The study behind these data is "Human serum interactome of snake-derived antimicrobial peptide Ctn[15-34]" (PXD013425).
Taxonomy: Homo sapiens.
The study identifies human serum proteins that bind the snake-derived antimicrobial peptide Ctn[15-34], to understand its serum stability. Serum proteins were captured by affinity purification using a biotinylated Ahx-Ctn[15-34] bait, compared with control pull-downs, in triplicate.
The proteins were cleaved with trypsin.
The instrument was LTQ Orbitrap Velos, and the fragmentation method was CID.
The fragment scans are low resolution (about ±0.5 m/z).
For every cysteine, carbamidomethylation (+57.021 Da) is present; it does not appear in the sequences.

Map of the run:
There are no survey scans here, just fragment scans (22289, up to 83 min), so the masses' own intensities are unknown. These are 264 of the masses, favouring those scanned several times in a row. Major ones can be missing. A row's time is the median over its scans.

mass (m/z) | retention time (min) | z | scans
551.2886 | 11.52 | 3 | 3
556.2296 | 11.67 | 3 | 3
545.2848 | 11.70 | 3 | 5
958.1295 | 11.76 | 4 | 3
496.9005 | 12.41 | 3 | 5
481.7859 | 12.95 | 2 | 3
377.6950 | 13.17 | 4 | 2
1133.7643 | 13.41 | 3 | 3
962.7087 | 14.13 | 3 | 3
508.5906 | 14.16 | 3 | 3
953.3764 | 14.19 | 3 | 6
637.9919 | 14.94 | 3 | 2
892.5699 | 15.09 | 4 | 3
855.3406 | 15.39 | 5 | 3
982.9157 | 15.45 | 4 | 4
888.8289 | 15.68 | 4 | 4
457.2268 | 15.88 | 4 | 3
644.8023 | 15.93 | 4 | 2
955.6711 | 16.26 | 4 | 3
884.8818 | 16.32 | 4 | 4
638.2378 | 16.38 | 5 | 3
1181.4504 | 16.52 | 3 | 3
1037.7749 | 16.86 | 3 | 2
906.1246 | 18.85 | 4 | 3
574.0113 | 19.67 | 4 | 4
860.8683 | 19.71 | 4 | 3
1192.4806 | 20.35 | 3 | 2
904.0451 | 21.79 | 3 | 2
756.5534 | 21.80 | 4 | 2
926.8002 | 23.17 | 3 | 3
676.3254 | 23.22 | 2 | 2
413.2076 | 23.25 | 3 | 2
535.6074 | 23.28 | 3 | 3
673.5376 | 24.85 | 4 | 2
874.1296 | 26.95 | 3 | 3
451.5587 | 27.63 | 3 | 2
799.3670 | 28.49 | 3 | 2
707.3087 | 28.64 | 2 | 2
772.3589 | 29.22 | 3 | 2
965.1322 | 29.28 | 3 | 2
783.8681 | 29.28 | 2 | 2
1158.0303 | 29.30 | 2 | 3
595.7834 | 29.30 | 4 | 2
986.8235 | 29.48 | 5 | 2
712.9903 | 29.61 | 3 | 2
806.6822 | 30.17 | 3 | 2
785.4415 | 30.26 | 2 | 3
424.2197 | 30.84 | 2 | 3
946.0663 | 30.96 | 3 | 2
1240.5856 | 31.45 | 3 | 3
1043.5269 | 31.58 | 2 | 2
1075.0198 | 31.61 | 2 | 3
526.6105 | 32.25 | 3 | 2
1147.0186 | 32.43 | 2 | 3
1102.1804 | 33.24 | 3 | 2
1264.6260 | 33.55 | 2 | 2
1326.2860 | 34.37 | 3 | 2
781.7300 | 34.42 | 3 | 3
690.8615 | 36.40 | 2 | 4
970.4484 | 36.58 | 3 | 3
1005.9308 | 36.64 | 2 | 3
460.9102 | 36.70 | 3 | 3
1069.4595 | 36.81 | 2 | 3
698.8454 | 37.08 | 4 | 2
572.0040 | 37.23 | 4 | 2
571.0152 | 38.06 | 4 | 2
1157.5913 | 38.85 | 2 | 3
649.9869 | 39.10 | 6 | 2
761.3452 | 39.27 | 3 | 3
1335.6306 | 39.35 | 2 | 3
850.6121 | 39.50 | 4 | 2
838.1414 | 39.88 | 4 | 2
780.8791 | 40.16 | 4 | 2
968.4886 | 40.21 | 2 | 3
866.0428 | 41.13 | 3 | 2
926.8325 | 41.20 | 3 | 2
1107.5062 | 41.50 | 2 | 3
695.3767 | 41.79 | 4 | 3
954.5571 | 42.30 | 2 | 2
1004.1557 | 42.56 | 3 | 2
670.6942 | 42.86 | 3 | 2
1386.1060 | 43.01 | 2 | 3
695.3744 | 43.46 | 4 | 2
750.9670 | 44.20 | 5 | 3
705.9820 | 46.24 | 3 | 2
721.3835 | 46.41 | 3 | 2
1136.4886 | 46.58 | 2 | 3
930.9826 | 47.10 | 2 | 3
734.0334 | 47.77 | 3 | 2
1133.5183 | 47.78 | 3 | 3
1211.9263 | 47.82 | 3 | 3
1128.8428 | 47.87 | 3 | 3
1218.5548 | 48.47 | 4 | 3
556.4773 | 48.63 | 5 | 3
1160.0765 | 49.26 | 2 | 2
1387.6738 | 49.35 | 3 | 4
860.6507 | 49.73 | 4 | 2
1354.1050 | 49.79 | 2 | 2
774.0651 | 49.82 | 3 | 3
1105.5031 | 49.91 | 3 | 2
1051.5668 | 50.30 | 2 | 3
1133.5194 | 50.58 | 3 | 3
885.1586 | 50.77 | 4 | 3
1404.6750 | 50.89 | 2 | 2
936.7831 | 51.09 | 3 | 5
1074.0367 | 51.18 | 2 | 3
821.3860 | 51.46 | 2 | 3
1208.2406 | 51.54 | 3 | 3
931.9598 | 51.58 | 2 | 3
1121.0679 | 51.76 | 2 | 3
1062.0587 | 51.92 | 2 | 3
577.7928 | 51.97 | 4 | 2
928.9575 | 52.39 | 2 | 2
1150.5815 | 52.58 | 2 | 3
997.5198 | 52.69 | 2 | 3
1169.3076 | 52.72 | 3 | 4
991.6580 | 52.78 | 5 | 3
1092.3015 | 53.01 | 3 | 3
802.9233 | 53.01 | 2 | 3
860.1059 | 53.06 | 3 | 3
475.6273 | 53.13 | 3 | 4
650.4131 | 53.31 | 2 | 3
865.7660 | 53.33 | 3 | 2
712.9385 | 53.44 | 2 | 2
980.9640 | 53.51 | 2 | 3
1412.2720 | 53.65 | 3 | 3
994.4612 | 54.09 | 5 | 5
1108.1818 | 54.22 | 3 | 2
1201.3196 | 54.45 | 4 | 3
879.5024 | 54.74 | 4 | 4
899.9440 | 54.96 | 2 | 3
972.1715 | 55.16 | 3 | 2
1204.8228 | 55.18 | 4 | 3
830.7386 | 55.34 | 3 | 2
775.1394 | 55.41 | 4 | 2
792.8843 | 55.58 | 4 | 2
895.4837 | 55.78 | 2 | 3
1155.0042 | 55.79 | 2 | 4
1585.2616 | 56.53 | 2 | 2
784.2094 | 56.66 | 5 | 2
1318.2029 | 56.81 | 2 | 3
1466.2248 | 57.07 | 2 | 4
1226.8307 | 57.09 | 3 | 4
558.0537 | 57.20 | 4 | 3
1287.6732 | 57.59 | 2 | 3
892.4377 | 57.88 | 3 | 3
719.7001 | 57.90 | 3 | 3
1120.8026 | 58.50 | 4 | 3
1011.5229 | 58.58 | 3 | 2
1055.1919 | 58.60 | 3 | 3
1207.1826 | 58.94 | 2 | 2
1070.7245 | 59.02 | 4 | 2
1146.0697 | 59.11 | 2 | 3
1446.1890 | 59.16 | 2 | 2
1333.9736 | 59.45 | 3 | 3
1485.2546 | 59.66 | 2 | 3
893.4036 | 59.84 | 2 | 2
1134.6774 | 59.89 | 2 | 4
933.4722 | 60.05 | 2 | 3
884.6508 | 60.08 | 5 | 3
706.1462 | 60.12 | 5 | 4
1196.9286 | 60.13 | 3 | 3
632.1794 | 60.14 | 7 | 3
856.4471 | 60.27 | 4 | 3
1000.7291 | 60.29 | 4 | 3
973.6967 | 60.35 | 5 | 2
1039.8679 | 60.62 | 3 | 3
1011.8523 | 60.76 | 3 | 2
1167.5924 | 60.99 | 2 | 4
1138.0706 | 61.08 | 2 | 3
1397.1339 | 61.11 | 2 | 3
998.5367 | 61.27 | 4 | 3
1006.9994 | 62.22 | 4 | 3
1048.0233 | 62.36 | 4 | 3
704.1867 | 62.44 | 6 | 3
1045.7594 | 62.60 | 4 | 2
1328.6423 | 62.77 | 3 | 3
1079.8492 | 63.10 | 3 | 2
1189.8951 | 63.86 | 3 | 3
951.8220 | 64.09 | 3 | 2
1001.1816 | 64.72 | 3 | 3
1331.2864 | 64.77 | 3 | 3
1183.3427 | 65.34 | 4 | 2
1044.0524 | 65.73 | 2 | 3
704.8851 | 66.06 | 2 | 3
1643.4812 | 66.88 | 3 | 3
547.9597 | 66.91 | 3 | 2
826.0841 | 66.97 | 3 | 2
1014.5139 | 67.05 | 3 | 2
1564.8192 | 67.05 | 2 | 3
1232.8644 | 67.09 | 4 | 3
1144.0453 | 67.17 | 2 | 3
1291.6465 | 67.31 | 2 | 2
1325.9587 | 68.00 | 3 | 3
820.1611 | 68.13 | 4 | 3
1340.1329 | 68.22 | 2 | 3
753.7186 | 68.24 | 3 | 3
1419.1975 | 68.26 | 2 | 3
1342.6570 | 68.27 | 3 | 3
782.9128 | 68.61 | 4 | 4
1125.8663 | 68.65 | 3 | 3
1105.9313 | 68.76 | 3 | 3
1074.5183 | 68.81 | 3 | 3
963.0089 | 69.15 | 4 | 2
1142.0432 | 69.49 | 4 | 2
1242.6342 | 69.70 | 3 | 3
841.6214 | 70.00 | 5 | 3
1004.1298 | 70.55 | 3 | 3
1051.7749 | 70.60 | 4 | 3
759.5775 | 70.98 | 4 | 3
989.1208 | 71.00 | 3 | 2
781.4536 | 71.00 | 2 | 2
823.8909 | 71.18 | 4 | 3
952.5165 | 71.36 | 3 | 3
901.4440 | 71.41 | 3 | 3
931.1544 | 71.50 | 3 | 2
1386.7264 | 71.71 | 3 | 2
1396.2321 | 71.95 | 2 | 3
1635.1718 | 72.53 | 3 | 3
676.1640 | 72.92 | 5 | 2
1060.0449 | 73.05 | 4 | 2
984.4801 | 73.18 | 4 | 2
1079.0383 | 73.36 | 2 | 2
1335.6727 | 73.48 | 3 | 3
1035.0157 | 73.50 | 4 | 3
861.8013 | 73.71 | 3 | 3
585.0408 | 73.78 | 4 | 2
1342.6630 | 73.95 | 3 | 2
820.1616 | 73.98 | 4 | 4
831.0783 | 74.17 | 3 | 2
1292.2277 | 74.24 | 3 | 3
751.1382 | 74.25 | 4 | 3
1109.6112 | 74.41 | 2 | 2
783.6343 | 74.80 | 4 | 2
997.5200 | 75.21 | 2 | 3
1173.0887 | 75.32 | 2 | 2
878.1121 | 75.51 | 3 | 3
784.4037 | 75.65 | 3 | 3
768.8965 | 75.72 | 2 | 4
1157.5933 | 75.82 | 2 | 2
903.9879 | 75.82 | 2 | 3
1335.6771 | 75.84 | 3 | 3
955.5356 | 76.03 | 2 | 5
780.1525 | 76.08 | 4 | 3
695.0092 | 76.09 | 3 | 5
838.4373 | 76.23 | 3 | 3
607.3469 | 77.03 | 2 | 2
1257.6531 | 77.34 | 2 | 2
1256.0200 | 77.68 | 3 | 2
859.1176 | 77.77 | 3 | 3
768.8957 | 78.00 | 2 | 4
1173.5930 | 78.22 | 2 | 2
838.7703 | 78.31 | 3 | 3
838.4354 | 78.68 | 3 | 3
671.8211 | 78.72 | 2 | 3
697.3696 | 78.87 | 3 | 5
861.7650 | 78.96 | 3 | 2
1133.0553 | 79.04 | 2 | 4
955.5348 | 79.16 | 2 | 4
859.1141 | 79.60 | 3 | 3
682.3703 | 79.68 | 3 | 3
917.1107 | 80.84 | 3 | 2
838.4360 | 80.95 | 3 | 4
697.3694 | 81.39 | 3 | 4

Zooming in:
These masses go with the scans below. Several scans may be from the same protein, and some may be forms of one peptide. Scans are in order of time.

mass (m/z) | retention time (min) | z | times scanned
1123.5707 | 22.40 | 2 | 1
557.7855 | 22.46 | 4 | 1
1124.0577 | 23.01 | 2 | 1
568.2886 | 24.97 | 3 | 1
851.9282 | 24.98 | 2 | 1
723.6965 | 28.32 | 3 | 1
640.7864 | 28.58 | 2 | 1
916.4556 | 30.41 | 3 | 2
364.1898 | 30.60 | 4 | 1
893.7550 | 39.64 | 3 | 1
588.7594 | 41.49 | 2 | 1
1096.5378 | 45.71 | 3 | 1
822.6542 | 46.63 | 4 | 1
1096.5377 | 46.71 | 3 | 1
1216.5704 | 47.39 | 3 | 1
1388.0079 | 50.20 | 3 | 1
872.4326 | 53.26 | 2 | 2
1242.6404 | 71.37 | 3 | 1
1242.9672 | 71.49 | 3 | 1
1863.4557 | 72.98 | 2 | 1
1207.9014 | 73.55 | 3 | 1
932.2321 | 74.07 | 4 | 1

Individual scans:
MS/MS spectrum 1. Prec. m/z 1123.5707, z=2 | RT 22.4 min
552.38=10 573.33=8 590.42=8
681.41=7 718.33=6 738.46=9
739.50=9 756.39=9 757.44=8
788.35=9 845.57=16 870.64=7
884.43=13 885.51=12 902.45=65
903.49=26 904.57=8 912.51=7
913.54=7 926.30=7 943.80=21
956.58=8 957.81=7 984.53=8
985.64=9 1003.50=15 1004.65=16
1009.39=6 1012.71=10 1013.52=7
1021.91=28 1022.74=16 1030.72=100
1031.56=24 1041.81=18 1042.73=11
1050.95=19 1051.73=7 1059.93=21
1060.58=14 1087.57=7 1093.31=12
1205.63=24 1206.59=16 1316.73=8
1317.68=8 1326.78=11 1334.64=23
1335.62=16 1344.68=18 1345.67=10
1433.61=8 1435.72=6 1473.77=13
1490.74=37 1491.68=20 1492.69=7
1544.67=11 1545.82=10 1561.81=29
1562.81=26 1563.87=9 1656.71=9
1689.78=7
First choice: ADSSPVKAGVETTTPSKQSNNK - 99%
Source protein: Immunoglobulin lambda constant 2 (IGLC2, P0DOY2) (or a close relative)
Annotation: y5-NH3 (573.33) | y5 (590.42) | y6 (718.33) | b8-H2O (738.46) | b8 (756.39) | y7-NH3 (788.35) | y16²⁺ (845.57) | y8-H2O or a10 (884.43) | y8 (902.45) | y8 M+1 (903.49) | b10 (912.51) | y18²⁺ (943.80) | b20-H2O²⁺ (984.53) | y9 (1003.50) | y20²⁺ (1030.72) | y10-NH3 (1087.57) | y11 (1205.63) | y11 M+1 (1206.59) | y12 (1334.64) | y12 M+1 (1335.62) | b14 (1344.68) | b14 M+1 (1345.67) | y13 (1433.61) | y14-NH3 (1473.77) | y14 (1490.74) | y14 M+1 (1491.68) | y15 (1561.81) | y15 M+1 (1562.81) | b17 (1656.71) | y16 (1689.78)

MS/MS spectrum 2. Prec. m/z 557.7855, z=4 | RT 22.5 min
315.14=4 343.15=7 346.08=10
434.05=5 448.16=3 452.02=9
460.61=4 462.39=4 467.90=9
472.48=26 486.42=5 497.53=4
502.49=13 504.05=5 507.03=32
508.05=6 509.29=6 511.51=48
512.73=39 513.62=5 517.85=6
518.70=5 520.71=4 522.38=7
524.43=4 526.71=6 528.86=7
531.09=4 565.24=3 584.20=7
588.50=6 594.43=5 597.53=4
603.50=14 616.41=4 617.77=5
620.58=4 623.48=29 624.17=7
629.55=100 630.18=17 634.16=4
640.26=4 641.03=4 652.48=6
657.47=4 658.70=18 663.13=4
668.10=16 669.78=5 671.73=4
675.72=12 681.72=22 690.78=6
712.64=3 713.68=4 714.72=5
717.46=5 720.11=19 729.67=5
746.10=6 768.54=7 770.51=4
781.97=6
First choice: no peptide assigned

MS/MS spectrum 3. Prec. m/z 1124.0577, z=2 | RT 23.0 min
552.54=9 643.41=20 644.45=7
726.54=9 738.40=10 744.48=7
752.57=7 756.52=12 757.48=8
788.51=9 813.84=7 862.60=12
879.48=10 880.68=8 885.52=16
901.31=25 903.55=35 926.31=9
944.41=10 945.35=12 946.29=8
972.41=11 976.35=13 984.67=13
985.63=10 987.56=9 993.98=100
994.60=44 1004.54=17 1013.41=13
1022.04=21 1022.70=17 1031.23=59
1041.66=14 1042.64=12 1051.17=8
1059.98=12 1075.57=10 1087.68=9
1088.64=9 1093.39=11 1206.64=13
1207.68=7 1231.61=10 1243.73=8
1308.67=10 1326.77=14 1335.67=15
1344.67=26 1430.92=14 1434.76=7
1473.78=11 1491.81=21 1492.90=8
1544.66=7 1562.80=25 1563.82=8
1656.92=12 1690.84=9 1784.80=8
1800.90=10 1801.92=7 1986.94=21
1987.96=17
Against scan 1, the neutral mass is about 0.97 Da heavier. Recurring here: scan 1's b8, b14 and b17.
First choice: ADSSPVKAGVETTTPSKQSN[+0.9840]NK - 90% or ADSSPVKAGVETTTPSKQSNN[+0.9840]K - 5%
The peaks do not settle the modification site.
Source protein: Immunoglobulin lambda constant 2 (IGLC2, P0DOY2) (or a close relative)
Annotation for the first candidate: b8-H2O (738.40) | b8 (756.52) | b8 M+1 (757.48) | y7-H2O (788.51) | y8-H2O (885.52) | y8 (903.55) | y9-NH3 or y19²⁺ (987.56) | b20²⁺ (993.98) | y9 (1004.54) | y20-H2O²⁺ (1022.04) | y20²⁺ (1031.23) | b11 (1041.66) | b11 M+1 (1042.64) | b21²⁺ (1051.17) | y10-H2O (1087.68) | y11 (1206.64) | y11 M+1 (1207.68) | b13 (1243.73) | b14-H2O (1326.77) | y12 (1335.67) | b14 (1344.67) | y13 (1434.76) | y14-H2O (1473.78) | y14 (1491.81) | y14 M+1 (1492.90) | y15-H2O (1544.66) | y15 (1562.80) | y15 M+1 (1563.82) | b17 (1656.92) | y16 (1690.84) | b18 (1784.80) | b20 (1986.94) | b20 M+1 (1987.96)

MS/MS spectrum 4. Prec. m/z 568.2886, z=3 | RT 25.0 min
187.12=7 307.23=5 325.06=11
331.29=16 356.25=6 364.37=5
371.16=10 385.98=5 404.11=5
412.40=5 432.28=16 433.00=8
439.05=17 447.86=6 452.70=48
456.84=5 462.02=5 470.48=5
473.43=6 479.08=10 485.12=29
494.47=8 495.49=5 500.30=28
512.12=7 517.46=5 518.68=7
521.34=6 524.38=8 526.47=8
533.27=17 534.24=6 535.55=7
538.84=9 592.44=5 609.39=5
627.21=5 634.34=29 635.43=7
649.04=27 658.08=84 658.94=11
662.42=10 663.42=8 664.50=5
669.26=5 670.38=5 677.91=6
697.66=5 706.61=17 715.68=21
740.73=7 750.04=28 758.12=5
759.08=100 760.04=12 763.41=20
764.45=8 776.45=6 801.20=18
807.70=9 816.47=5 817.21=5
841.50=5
First choice: ADSS[+27.9949]PVKAGVETTTPSK - 75% or ADS[+27.9949]SPVKAGVETTTPSK - 15%
The peaks do not settle the modification site.
Source protein: Immunoglobulin lambda constant 2 (IGLC2, P0DOY2) (or a close relative)
Annotation for the first candidate: b2 (187.12) | y3 (331.29) | b4-H2O (371.16) | y4 (432.28) | y13³⁺ (439.05) | b11-H2O²⁺ (526.47) | y5 (533.27) | y5 M+1 (534.24) | y12²⁺ (609.39) | y6 (634.34) | y6 M+1 (635.43) | y13-H2O²⁺ (649.04) | y13²⁺ (658.08) | y14-H2O²⁺ (706.61) | y14²⁺ (715.68) | y15-H2O²⁺ (750.04) | y15²⁺ (759.08) | y7 (763.41) | y7 M+1 (764.45) | y16²⁺ (816.47) | b9 (841.50)

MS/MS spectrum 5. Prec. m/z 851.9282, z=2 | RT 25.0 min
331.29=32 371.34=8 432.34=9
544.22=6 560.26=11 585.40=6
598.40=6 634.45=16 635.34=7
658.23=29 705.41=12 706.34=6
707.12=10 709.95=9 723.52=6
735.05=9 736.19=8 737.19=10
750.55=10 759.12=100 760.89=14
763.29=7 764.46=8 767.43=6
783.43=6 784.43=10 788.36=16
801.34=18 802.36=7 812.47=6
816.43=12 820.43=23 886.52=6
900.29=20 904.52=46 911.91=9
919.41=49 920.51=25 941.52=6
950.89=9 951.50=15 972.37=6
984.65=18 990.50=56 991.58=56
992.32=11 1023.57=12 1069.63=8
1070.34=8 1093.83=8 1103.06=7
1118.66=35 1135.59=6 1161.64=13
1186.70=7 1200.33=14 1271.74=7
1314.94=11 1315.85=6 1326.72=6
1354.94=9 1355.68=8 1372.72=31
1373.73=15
First choice: ADS[+27.9949]SPVKAGVETTTPSK - 50% or ADSS[+27.9949]PVKAGVETTTPSK - 40%
The peaks do not settle the modification site.
Source protein: Immunoglobulin lambda constant 2 (IGLC2, P0DOY2) (or a close relative)
Annotation for the first candidate: y3 (331.29) | y4 (432.34) | b6 (585.40) | y6 (634.45) | y6 M+1 (635.34) | y13²⁺ (658.23) | y15²⁺ (759.12) | y7 (763.29) | b8-NH3 (767.43) | b8 (784.43) | y16²⁺ (816.43) | y9 (919.41) | y9 M+1 (920.51) | y10 (990.50) | b11 (1069.63) | y11 (1118.66) | b13 (1271.74) | b14-NH3 (1355.68) | b14 (1372.72) | b14 M+1 (1373.73)

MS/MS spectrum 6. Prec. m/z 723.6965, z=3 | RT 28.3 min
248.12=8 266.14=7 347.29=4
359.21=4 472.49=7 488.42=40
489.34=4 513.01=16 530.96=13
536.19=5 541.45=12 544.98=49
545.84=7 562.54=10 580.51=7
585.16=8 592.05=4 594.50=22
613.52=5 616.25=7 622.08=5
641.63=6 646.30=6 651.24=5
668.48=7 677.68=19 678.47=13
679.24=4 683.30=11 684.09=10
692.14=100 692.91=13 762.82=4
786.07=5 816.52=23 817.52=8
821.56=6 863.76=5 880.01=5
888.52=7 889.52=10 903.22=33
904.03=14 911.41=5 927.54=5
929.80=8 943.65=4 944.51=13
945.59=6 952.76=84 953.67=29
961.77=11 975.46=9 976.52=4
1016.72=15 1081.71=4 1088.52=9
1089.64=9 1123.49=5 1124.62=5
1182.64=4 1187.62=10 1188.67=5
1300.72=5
First choice: HKVYACEVTHQGLS[+27.9949]SPVTK - 80% or HKVYACEVTHQGLSS[+27.9949]PVTK - 10%
The peaks do not settle the modification site.
Source protein: Immunoglobulin kappa light chain (P0DOX7) (or a close relative)
Annotation for the first candidate: y2 (248.12) | b2 (266.14) | y10²⁺ (541.45) | b9²⁺ (544.98) | y11²⁺ (592.05) | b10²⁺ (613.52) | y6 (646.30) | b11²⁺ (677.68) | y14²⁺ (786.07) | y8 (816.52) | y8 M+1 (817.52) | y15²⁺ (821.56) | b7 (888.52) | y16²⁺ (903.22) | y9 (944.51) | y9 M+1 (945.59) | y17²⁺ (952.76) | b17²⁺ (961.77) | y18²⁺ (1016.72) | y10 (1081.71) | b9 (1088.52) | y11 (1182.64)

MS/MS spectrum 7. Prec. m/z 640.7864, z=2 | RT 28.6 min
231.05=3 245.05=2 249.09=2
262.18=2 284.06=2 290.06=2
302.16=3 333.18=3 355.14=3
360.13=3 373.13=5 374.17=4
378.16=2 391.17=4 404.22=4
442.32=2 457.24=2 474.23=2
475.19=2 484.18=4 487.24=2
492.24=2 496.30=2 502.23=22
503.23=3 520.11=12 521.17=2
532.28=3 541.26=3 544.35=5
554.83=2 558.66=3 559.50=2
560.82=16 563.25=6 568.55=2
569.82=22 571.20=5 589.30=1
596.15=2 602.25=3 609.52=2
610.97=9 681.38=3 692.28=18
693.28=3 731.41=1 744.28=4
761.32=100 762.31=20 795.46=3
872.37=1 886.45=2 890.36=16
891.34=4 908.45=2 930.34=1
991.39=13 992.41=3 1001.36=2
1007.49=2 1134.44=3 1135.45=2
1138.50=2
First choice: FAALDNEEEDK - 60%
Source protein: ATP-binding cassette sub-family F member 1 (ABCF1, Q8NE71), if the peptide is right
Annotation: y3 (391.17) | y4-H2O (502.23) | y4 (520.11) | y4 M+1 (521.17) | b7-NH3 (744.28) | b7 (761.32) | b7 M+1 (762.31) | b8-H2O (872.37) | b8 (890.36) | b8 M+1 (891.34) | y8 (991.39) | y8 M+1 (992.41) | b9-H2O (1001.36) | b10 (1134.44) | b10 M+1 (1135.45)

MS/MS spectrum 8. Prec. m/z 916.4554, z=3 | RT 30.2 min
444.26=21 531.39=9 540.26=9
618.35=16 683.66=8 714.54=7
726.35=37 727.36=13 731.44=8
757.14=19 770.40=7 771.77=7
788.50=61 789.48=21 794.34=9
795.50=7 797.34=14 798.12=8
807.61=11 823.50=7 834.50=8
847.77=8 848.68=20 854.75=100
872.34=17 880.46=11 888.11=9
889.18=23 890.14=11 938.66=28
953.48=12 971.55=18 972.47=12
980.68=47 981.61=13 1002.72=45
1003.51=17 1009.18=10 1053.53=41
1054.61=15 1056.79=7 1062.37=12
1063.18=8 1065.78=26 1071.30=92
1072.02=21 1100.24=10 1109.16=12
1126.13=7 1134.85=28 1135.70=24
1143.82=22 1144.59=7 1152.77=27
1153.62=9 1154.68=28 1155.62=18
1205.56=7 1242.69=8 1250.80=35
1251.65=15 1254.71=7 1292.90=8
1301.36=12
First choice: ADYEKHKVYACEVTHQGLSSPVTK - 99%
Source protein: Immunoglobulin kappa light chain (P0DOX7) (or a close relative)
Annotation: y4 (444.26) | y5 (531.39) | y6 (618.35) | b6-H2O (726.35) | y7 (731.44) | y8-H2O (770.40) | y14²⁺ (771.77) | y8 (788.50) | y8 M+1 (789.48) | b13²⁺ (797.34) | y15²⁺ (807.61) | y22³⁺ (854.75) | b7 (872.34) | y16²⁺ (889.18) | y17²⁺ (938.66) | b8-H2O (953.48) | b8 (971.55) | b8 M+1 (972.47) | b16²⁺ (980.68) | y18²⁺ (1002.72) | b17²⁺ (1009.18) | y10 (1053.53) | y10 M+1 (1054.61) | b18-H2O²⁺ (1056.79) | b18²⁺ (1065.78) | y19²⁺ (1071.30) | b19-H2O²⁺ (1100.24) | b19²⁺ (1109.16) | y20-H2O²⁺ (1126.13) | b20-H2O²⁺ (1143.82) | b20²⁺ (1152.77) | y11 (1154.68) | y11 M+1 (1155.62) | b10 (1205.56) | b22²⁺ (1250.80) | b23²⁺ (1301.36)

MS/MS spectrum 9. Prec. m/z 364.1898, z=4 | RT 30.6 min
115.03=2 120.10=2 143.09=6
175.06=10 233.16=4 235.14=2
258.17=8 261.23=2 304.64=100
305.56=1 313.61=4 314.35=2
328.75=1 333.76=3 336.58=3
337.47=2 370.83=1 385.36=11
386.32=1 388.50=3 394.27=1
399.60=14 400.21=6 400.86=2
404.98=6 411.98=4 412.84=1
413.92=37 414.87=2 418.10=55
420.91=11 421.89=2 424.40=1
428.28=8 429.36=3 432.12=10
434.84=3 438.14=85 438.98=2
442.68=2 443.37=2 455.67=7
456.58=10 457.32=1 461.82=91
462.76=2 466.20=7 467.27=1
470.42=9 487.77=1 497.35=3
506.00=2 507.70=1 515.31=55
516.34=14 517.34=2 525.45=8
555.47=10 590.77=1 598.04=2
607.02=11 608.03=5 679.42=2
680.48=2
First choice: KQEELM[+15.9949]QQYLK - 90%
Source protein: Corepressor interacting with RBPJ 1 (CIR1, Q86X95)
Annotation: b4²⁺ (258.17) | y6²⁺ (413.92) | y7²⁺ (470.42) | b4 (515.31) | y5 (679.42)

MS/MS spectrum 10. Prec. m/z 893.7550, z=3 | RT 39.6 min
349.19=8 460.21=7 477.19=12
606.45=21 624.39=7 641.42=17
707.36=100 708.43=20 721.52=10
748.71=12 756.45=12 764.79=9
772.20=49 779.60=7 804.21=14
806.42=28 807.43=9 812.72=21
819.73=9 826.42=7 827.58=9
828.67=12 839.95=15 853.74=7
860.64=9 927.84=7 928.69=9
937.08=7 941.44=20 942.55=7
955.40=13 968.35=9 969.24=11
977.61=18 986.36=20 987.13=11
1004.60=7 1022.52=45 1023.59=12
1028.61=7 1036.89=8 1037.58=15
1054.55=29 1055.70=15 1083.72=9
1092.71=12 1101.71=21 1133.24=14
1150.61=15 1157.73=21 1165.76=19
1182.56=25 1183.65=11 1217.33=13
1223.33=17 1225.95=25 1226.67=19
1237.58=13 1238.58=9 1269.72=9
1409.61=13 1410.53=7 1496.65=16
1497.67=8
First choice: VQWKVDN[+0.9840]ALQSGNSQESVTEQDSK as its M+1 isotope - 80%
Source protein: Immunoglobulin kappa light chain (P0DOX7) (or a close relative), if the peptide is right
Annotation: y3 (349.19) | y4-NH3 (460.21) | y4 (477.19) | y5 (606.45) | b5-NH3 (624.39) | b5 (641.42) | y6 (707.36) | y6 M+1 (708.43) | b13²⁺ (721.52) | y14²⁺ (748.71) | b6 (756.45) | b14²⁺ (764.79) | y7 (806.42) | y7 M+1 (807.43) | y15²⁺ (812.72) | b17-H2O²⁺ (927.84) | b17²⁺ (937.08) | b8 (942.55) | b18-H2O²⁺ (977.61) | y9-H2O (1004.60) | y9 (1022.52) | y9 M+1 (1023.59) | b20-H2O²⁺ (1092.71) | b20²⁺ (1101.71) | y21²⁺ (1133.24) | y10 (1150.61) | b21²⁺ (1165.76) | b22²⁺ (1223.33) | y11 (1237.58) | y11 M+1 (1238.58)

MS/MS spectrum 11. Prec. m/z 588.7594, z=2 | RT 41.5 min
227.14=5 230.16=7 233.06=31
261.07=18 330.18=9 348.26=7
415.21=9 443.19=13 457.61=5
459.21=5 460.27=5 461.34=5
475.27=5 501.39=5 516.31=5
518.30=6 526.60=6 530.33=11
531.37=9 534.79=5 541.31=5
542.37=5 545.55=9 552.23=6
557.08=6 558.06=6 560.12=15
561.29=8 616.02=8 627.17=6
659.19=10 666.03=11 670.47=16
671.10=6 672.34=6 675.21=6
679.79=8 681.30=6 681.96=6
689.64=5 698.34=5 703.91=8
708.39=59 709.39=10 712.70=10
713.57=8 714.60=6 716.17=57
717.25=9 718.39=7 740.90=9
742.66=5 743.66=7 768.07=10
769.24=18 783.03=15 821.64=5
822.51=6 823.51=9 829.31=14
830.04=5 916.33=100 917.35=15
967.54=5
First choice: none found

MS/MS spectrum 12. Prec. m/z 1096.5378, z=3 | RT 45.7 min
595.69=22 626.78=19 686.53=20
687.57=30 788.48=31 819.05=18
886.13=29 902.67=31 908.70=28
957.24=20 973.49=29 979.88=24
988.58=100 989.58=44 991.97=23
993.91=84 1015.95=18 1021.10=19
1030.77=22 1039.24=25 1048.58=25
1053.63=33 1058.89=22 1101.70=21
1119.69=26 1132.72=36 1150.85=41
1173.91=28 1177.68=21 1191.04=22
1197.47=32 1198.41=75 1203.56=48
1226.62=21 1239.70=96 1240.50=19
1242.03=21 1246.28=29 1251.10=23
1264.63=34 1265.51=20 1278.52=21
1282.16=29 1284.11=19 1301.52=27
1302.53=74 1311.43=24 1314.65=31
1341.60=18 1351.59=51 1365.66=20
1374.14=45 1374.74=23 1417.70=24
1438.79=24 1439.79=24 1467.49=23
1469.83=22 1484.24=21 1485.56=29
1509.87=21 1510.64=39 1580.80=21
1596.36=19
First choice: AGVETTTPSKQSN[+0.9840]NKYAASSYLSLTPEQWK - 45% or AGVETTTPSKQSNN[+0.9840]KYAASSYLSLTPEQWK - 25% or AGVETTTPSKQ[+0.9840]SNNKYAASSYLSLTPEQWK - 10%
The peaks do not settle the modification site.
Source protein: Immunoglobulin lambda constant 2 (IGLC2, P0DOY2) (or a close relative)
Annotation for the first candidate: y5 (687.57) | y6 (788.48) | y8 (988.58) | y8 M+1 (989.58) | y17²⁺ (993.91) | y27³⁺ (1021.10) | y9 (1101.70) | b22²⁺ (1150.85) | b24²⁺ (1251.10) | y10 (1264.63) | y10 M+1 (1265.51) | b25²⁺ (1301.52) | b13 (1302.53) | y23²⁺ (1314.65) | y11 (1351.59) | y24²⁺ (1365.66) | y12 (1438.79) | y12 M+1 (1439.79) | y13 (1509.87) | y14 (1580.80)

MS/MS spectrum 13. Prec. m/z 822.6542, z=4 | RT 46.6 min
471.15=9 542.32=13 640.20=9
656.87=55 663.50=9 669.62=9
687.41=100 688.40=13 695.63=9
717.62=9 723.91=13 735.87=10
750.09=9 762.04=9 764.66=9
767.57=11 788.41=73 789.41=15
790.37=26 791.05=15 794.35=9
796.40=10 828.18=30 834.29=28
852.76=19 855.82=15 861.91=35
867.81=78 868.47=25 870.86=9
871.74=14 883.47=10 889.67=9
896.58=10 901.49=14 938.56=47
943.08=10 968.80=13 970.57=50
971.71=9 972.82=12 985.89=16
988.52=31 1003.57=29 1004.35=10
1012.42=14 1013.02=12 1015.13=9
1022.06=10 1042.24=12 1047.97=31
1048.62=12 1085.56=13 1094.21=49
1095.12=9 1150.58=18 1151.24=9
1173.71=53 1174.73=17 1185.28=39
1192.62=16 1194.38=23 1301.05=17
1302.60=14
First choice: AGVETTTPSKQSN[+0.9840]NKYAASSYLSLTPEQWK - 45% or AGVETTTPSKQ[+0.9840]SNNKYAASSYLSLTPEQWK - 20% or AGVETTTPSKQSNN[+0.9840]KYAASSYLSLTPEQWK - 10%
The peaks do not settle the modification site.
Source protein: Immunoglobulin lambda constant 2 (IGLC2, P0DOY2) (or a close relative), if the peptide is right
Annotation for the first candidate: y5 (687.41) | y5 M+1 (688.40) | y6 (788.41) | y6 M+1 (789.41) | b25³⁺ (867.81) | y7-H2O (883.47) | y7 (901.49) | y8 (988.52) | b20²⁺ (1012.42) | b21²⁺ (1094.21) | b22²⁺ (1150.58) | b23-H2O²⁺ (1185.28) | b23²⁺ (1194.38) | b25²⁺ (1301.05) | b13 (1302.60)

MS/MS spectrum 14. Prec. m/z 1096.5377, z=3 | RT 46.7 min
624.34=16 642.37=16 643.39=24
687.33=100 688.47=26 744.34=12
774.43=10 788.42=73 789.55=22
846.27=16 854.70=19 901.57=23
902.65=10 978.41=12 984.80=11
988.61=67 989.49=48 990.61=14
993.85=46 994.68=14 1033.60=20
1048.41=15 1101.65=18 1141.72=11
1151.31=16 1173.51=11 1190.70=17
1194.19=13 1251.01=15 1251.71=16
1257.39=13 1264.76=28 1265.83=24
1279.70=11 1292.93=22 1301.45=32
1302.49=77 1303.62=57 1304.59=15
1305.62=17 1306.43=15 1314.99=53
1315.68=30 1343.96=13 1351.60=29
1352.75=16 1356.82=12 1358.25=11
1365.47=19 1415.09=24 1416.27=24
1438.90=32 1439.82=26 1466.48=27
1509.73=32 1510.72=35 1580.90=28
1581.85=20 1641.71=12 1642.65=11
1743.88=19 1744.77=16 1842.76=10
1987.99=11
First choice: AGVETTTPSKQSN[+0.9840]NKYAASSYLSLTPEQWK - 60% or AGVETTTPSKQSNN[+0.9840]KYAASSYLSLTPEQWK - 20% or AGVETTTPSKQ[+0.9840]SNNKYAASSYLSLTPEQWK - 10%
The peaks do not settle the modification site.
Source protein: Immunoglobulin lambda constant 2 (IGLC2, P0DOY2) (or a close relative)
Annotation for the first candidate: b7-H2O (642.37) | y5 (687.33) | y5 M+1 (688.47) | y6 (788.42) | y6 M+1 (789.55) | b16²⁺ (854.70) | y7 (901.57) | y7 M+1 (902.65) | y8 (988.61) | y8 M+1 (989.49) | y17²⁺ (993.85) | y9 (1101.65) | b22-H2O²⁺ (1141.72) | b23²⁺ (1194.19) | b24²⁺ (1251.01) | y10 (1264.76) | y10 M+1 (1265.83) | b25²⁺ (1301.45) | b13 (1302.49) | b13 M+1 (1303.62) | y23²⁺ (1314.99) | y11 (1351.60) | y11 M+1 (1352.75) | y24²⁺ (1365.47) | y12 (1438.90) | y12 M+1 (1439.82) | y26²⁺ (1466.48) | y13 (1509.73) | y13 M+1 (1510.72) | y14 (1580.90) | y14 M+1 (1581.85) | y15 (1743.88) | y15 M+1 (1744.77)

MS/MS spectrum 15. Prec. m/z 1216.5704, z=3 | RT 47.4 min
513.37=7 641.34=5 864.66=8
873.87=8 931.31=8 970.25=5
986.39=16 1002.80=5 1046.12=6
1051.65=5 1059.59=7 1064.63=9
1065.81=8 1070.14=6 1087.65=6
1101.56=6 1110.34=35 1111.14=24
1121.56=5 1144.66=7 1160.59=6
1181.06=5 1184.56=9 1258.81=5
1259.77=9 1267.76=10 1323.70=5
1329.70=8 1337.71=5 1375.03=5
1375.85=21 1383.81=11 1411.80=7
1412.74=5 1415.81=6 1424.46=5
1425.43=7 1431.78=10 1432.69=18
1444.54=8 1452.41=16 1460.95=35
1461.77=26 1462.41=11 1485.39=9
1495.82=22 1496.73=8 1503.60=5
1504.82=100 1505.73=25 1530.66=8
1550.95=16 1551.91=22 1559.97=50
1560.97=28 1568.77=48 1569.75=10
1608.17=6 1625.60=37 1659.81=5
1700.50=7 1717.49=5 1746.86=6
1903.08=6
First choice: VDNALQSGNSQESVTEQDSKDSTYSLS[+27.9949]STLTLSK - 20% or VDNALQSGNSQESVTEQDSKDSTYSLSS[+27.9949]TLTLSK - 20% or VDNALQSGNSQESVTEQDSKDSTYSLSSTLTLS[+27.9949]K - 20% or VDNALQSGNSQESVTEQDSKDSTYSLSST[+27.9949]LTLSK - 10%
The peaks do not settle the modification site.
Source protein: Immunoglobulin kappa light chain (P0DOX7) (or a close relative), if the peptide is right
Annotation for the first candidate: b5 (513.37) | b6 (641.34) | y8 (864.66) | y17²⁺ (931.31) | y29³⁺ (1046.12) | y10 (1064.63) | y10 M+1 (1065.81) | y20²⁺ (1110.34) | b22²⁺ (1160.59) | y23²⁺ (1267.76) | y25²⁺ (1375.03) | b26-H2O²⁺ (1383.81) | y13 (1415.81) | y27²⁺ (1460.95) | b16 (1659.81) | y32²⁺ (1717.49) | b18 (1903.08)

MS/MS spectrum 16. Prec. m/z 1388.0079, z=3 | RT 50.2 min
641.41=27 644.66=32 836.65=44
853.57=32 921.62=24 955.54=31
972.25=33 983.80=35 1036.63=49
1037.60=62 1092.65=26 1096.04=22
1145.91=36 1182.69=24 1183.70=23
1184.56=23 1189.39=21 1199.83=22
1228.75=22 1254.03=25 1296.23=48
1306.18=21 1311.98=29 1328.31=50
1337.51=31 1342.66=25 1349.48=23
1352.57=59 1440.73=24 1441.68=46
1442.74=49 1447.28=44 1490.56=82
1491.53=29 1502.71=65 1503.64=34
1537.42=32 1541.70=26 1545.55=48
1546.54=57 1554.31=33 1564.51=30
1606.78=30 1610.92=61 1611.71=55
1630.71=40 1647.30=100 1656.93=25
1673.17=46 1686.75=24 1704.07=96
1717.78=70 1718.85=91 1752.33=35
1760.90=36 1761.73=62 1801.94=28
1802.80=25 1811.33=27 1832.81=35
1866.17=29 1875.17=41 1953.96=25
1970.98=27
First choice: VQWKVDNALQSGNSQESVTEQDSKDSTYSLSSTLTLSK as its M+1 isotope - 70%
Source protein: Immunoglobulin kappa light chain (P0DOX7) (or a close relative), if the peptide is right
Annotation: b5 (641.41) | y8 (836.65) | y10 or b19²⁺ (1036.63) | y20²⁺ (1096.04) | y21²⁺ (1145.91) | b10 (1182.69) | b10 M+1 (1183.70) | y22²⁺ (1189.39) | y11 (1199.83) | y23²⁺ (1254.03) | y36³⁺ (1311.98) | b13 (1440.73) | y28²⁺ (1490.56) | y14 (1502.71) | y14 M+1 (1503.64) | y29²⁺ (1554.31) | b29²⁺ (1606.78) | y30²⁺ (1610.92) | y15 (1630.71) | y16 (1717.78) | y16 M+1 (1718.85) | y33²⁺ (1760.90) | y17 (1832.81) | b18-NH3 (1953.96) | b18 (1970.98)

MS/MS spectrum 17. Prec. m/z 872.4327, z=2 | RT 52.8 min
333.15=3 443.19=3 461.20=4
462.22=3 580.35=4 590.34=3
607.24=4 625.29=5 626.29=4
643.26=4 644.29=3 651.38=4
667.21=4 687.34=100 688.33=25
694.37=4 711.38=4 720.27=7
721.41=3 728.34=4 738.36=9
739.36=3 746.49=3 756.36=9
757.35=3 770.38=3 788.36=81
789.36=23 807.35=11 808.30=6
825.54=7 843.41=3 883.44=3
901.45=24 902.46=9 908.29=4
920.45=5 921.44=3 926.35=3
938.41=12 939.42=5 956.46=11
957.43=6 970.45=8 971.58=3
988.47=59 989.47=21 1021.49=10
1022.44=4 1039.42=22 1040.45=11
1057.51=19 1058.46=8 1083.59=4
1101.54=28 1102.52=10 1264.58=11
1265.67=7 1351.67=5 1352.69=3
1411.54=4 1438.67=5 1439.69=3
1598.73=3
First choice: YAASSYLSLTPEQWK - 99%
Source protein: Immunoglobulin lambda constant 2 (IGLC2, P0DOY2) (or a close relative)
Annotation: y2 (333.15) | y3-H2O (443.19) | y3 (461.20) | y4 (590.34) | b6-H2O (625.29) | b6 (643.26) | y5 (687.34) | y5 M+1 (688.33) | a7 (728.34) | b7-H2O (738.36) | b7-H2O M+1 (739.36) | b7 (756.36) | b7 M+1 (757.35) | y6-H2O (770.38) | y6 (788.36) | y6 M+1 (789.36) | b8 (843.41) | y7-H2O (883.44) | y7 (901.45) | y7 M+1 (902.46) | b9-H2O (938.41) | b9 (956.46) | b9 M+1 (957.43) | y8-H2O (970.45) | y8-H2O M+1 (971.58) | y8 (988.47) | y8 M+1 (989.47) | b10-H2O (1039.42) | b10-H2O M+1 (1040.45) | b10 (1057.51) | b10 M+1 (1058.46) | y9-H2O (1083.59) | y9 (1101.54) | y9 M+1 (1102.52) | y10 (1264.58) | y11 (1351.67) | y11 M+1 (1352.69) | b13 (1411.54) | y12 (1438.67) | y12 M+1 (1439.69)

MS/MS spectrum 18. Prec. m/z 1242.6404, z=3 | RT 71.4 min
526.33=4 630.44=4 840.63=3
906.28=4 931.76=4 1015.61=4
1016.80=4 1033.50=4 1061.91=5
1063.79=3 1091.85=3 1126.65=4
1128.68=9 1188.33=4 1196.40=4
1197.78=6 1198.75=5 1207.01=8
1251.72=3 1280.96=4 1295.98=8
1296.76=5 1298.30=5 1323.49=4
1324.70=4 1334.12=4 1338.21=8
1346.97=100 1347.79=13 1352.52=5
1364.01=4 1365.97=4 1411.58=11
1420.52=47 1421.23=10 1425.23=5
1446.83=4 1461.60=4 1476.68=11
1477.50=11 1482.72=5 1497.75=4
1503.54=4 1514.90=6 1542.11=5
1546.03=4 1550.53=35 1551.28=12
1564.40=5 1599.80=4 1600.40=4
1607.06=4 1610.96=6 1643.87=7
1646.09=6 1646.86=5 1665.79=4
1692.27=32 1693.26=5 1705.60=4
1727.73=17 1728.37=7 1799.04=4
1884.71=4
First choice: TVAAPSVFIFPPSDEQLKSGTASVVCLLNN[+0.9840]FYPR - 45% or TVAAPSVFIFPPSDEQLKSGTASVVCLLN[+0.9840]NFYPR - 40%
The peaks do not settle the modification site.
Source protein: Immunoglobulin kappa light chain (P0DOX7) (or a close relative)
Annotation for the first candidate: b10-H2O (1015.61) | b10 (1033.50) | y30³⁺ (1128.68) | y24-H2O²⁺ (1338.21) | y24²⁺ (1346.97) | b14-H2O or y25-H2O²⁺ (1411.58) | y25²⁺ (1420.52) | y26²⁺ (1477.50) | y12 (1482.72) | y27²⁺ (1550.53) | y28²⁺ (1600.40) | y29²⁺ (1643.87) | y30²⁺ (1692.27) | y31²⁺ or b32²⁺ (1727.73) | y16 (1799.04)

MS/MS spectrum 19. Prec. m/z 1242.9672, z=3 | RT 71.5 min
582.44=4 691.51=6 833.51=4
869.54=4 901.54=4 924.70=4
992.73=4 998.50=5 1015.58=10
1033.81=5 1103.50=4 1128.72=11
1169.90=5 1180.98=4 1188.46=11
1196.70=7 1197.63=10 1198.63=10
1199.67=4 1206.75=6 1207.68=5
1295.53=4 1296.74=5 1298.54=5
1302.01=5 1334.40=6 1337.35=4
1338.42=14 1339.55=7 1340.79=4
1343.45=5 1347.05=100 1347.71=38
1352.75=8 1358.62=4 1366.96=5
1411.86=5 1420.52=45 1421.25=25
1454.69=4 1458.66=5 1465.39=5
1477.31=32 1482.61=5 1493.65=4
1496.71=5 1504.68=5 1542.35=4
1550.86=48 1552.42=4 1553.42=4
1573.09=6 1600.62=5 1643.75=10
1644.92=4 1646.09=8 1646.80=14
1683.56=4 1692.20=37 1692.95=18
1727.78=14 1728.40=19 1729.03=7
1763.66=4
First choice: TVAAPSVFIFPPSDEQLKSGTASVVCLLN[+0.9840]NFYPR as its M+1 isotope - 85%
Source protein: Immunoglobulin kappa light chain (P0DOX7) (or a close relative)
Annotation: y4 (582.44) | b10-H2O (1015.58) | y30³⁺ (1128.72) | y9 (1197.63) | y24-H2O²⁺ (1338.42) | y24²⁺ (1347.05) | y25²⁺ (1420.52) | y26²⁺ (1477.31) | y12 (1482.61) | y27²⁺ (1550.86) | b30²⁺ (1573.09) | y29²⁺ (1643.75) | b31²⁺ (1646.80) | y30²⁺ (1692.20) | y31²⁺ or b32²⁺ (1727.78) | y32²⁺ (1763.66)

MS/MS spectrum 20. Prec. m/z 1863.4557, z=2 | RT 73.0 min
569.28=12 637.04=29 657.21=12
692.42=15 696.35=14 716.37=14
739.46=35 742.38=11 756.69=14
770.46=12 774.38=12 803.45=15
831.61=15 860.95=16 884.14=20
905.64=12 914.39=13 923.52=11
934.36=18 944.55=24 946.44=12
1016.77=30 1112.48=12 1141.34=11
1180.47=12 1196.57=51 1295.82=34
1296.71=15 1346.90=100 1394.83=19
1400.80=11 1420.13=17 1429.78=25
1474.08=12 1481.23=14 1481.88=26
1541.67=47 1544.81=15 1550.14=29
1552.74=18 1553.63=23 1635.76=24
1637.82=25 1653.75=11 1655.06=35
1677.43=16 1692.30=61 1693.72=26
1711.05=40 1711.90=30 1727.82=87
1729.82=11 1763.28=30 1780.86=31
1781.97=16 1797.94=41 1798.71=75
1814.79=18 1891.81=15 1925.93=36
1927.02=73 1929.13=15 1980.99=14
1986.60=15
First choice: TVAAPSVFIFPPSDEQLKSGTASVVCLLNNFYPR as its M+1 isotope - 98%
Source protein: Immunoglobulin kappa light chain (P0DOX7) (or a close relative)
Annotation: y5 (696.35) | y7-H2O (905.64) | y7 (923.52) | b11-H2O (1112.48) | y9 (1196.57) | y10 (1295.82) | y24²⁺ (1346.90) | y11 (1394.83) | b14 (1429.78) | y12 (1481.88) | y13 (1552.74) | y14 (1653.75) | y30²⁺ (1692.30) | y15 (1711.05) | y15 M+1 (1711.90) | y31²⁺ or b32²⁺ (1727.82) | y32²⁺ (1763.28) | y16 (1797.94) | y17 (1925.93)

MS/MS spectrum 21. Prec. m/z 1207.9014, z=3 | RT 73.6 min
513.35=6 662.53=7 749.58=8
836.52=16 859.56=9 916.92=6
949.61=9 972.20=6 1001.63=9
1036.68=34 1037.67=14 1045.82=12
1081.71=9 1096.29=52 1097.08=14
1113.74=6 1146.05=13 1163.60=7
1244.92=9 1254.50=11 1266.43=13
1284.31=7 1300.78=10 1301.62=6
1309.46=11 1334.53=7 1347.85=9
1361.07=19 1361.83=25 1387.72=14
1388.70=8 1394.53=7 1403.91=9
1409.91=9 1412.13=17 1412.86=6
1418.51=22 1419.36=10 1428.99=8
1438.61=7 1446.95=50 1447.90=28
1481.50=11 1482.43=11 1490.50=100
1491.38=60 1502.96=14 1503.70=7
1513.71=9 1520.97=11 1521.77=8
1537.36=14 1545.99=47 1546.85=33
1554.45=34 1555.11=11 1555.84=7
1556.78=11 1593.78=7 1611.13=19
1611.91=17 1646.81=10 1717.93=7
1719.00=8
First choice: VDNALQSGNSQESVTEQ[+0.9840]DSKDSTYSLSSTLTLSK as its M+1 isotope - 65% or VDNALQSGNSQ[+0.9840]ESVTEQDSKDSTYSLSSTLTLSK as its M+1 isotope - 10%
Source protein: Immunoglobulin kappa light chain (P0DOX7) (or a close relative), if the peptide is right
Annotation for the first candidate: b5 (513.35) | y6 (662.53) | y7 (749.58) | y8 (836.52) | y16²⁺ (859.56) | y17²⁺ (916.92) | y9 (949.61) | y10 (1036.68) | y10 M+1 (1037.67) | y20²⁺ (1096.29) | y21²⁺ (1146.05) | y23²⁺ (1254.50) | b24-H2O²⁺ (1284.31) | y12 (1300.78) | y12 M+1 (1301.62) | y25²⁺ (1361.83) | y13 (1387.72) | y13 M+1 (1388.70) | y26-H2O²⁺ (1409.91) | b14-NH3 (1412.86) | y27²⁺ (1446.95) | y28²⁺ (1490.50) | y14 (1502.96) | b15-NH3 (1513.71) | y29-H2O²⁺ (1545.99) | y29²⁺ (1554.45) | y30²⁺ (1611.13) | y31²⁺ (1646.81) | y16 (1717.93) | y16 M+1 (1719.00)

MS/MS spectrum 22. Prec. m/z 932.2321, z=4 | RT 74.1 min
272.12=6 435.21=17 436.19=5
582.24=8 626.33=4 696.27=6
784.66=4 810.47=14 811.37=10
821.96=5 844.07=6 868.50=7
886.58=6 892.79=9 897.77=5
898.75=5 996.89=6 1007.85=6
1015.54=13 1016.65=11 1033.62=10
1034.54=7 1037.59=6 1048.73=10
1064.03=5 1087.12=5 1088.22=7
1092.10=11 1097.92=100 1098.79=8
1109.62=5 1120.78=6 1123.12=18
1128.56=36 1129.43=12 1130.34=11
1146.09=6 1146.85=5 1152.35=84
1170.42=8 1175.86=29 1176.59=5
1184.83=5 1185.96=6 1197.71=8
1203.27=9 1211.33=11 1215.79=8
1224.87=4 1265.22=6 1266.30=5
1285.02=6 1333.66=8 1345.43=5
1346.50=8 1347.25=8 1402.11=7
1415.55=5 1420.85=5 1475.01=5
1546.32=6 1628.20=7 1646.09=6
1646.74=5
First choice: TVAAPSVFIFPPSDEQLKSGTASVVCLLNNFYPR as its M+1 isotope - 50% or TVAAPSVFIFPPSDEQLKSGTASVVCLLN[+0.9840]NFYPR - 30%
Source protein: Immunoglobulin kappa light chain (P0DOX7) (or a close relative), if the peptide is right
Annotation for the first candidate: y3 (435.21) | y3 M+1 (436.19) | y4 (582.24) | b7 (626.33) | y5 (696.27) | y6 (810.47) | b9-H2O (868.50) | b9 (886.58) | b10-H2O (1015.54) | b10 (1033.62) | b10 M+1 (1034.54) | b21²⁺ (1087.12) | y30³⁺ (1128.56) | y31³⁺ (1152.35) | y32³⁺ (1175.86) | b24²⁺ (1215.79) | b25²⁺ (1265.22) | b26²⁺ (1345.43) | b31²⁺ (1646.09)

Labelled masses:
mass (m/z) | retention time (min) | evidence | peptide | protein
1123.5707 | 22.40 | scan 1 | ADSSPVKAGVETTTPSKQSNNK | IGLC2 (or a close relative)
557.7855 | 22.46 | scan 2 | unassigned | -
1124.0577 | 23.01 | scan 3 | ADSSPVKAGVETTTPSKQSN[+0.9840]NK (site uncertain) | IGLC2 (or a close relative)
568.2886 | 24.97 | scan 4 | ADSS[+27.9949]PVKAGVETTTPSK (site uncertain) | IGLC2 (or a close relative)
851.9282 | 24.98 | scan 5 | ADS[+27.9949]SPVKAGVETTTPSK (site uncertain) | IGLC2 (or a close relative)
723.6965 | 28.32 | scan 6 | HKVYACEVTHQGLS[+27.9949]SPVTK (site uncertain) | Immunoglobulin kappa light chain (P0DOX7) (or a close relative)
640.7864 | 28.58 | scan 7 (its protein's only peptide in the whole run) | FAALDNEEEDK (uncertain) | ABCF1, if the peptide is right (rests on one peptide)
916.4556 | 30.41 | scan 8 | ADYEKHKVYACEVTHQGLSSPVTK | Immunoglobulin kappa light chain (P0DOX7) (or a close relative)
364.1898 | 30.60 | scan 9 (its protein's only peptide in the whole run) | KQEELM[+15.9949]QQYLK | CIR1 (rests on one peptide)
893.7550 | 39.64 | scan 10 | VQWKVDN[+0.9840]ALQSGNSQESVTEQDSK as its M+1 isotope (uncertain) | Immunoglobulin kappa light chain (P0DOX7) (or a close relative), if the peptide is right
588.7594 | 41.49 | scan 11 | unassigned | -
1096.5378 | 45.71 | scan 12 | AGVETTTPSKQSN[+0.9840]NKYAASSYLSLTPEQWK (site uncertain) | IGLC2 (or a close relative)
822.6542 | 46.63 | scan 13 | AGVETTTPSKQSN[+0.9840]NKYAASSYLSLTPEQWK (only a guess) | IGLC2 (or a close relative), if the peptide is right
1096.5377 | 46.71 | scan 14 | AGVETTTPSKQSN[+0.9840]NKYAASSYLSLTPEQWK (site uncertain) | IGLC2 (or a close relative)
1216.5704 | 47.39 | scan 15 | VDNALQSGNSQESVTEQDSKDSTYSLS[+27.9949]STLTLSK (only a guess) | Immunoglobulin kappa light chain (P0DOX7) (or a close relative), if the peptide is right
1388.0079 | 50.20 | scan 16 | VQWKVDNALQSGNSQESVTEQDSKDSTYSLSSTLTLSK as its M+1 isotope (uncertain) | Immunoglobulin kappa light chain (P0DOX7) (or a close relative), if the peptide is right
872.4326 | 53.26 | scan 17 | YAASSYLSLTPEQWK | IGLC2 (or a close relative)
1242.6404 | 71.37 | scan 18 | TVAAPSVFIFPPSDEQLKSGTASVVCLLNN[+0.9840]FYPR (site uncertain) | Immunoglobulin kappa light chain (P0DOX7) (or a close relative)
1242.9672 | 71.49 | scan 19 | TVAAPSVFIFPPSDEQLKSGTASVVCLLN[+0.9840]NFYPR as its M+1 isotope | Immunoglobulin kappa light chain (P0DOX7) (or a close relative)
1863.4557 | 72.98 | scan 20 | TVAAPSVFIFPPSDEQLKSGTASVVCLLNNFYPR as its M+1 isotope | Immunoglobulin kappa light chain (P0DOX7) (or a close relative)
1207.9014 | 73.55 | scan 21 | VDNALQSGNSQESVTEQ[+0.9840]DSKDSTYSLSSTLTLSK as its M+1 isotope (uncertain) | Immunoglobulin kappa light chain (P0DOX7) (or a close relative), if the peptide is right
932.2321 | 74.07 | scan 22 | TVAAPSVFIFPPSDEQLKSGTASVVCLLNNFYPR as its M+1 isotope (uncertain) | Immunoglobulin kappa light chain (P0DOX7) (or a close relative), if the peptide is right

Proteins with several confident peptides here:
- Scans 1, 3, 4, 5, 12, 14 and 17: 4 peptides of Immunoglobulin lambda constant 2 (IGLC2, P0DOY2). These scans cover residues 44-80 of its 106 residues. Each could also come from a close relative. Scan 13 may belong here too.
- Scans 6, 8, 18, 19 and 20: 3 peptides of Immunoglobulin kappa light chain (P0DOX7). These scans cover residues 109-142 and 184-207 of its 214 residues. Each could also come from a close relative. Scans 10, 15, 16, 21 and 22 may belong here too.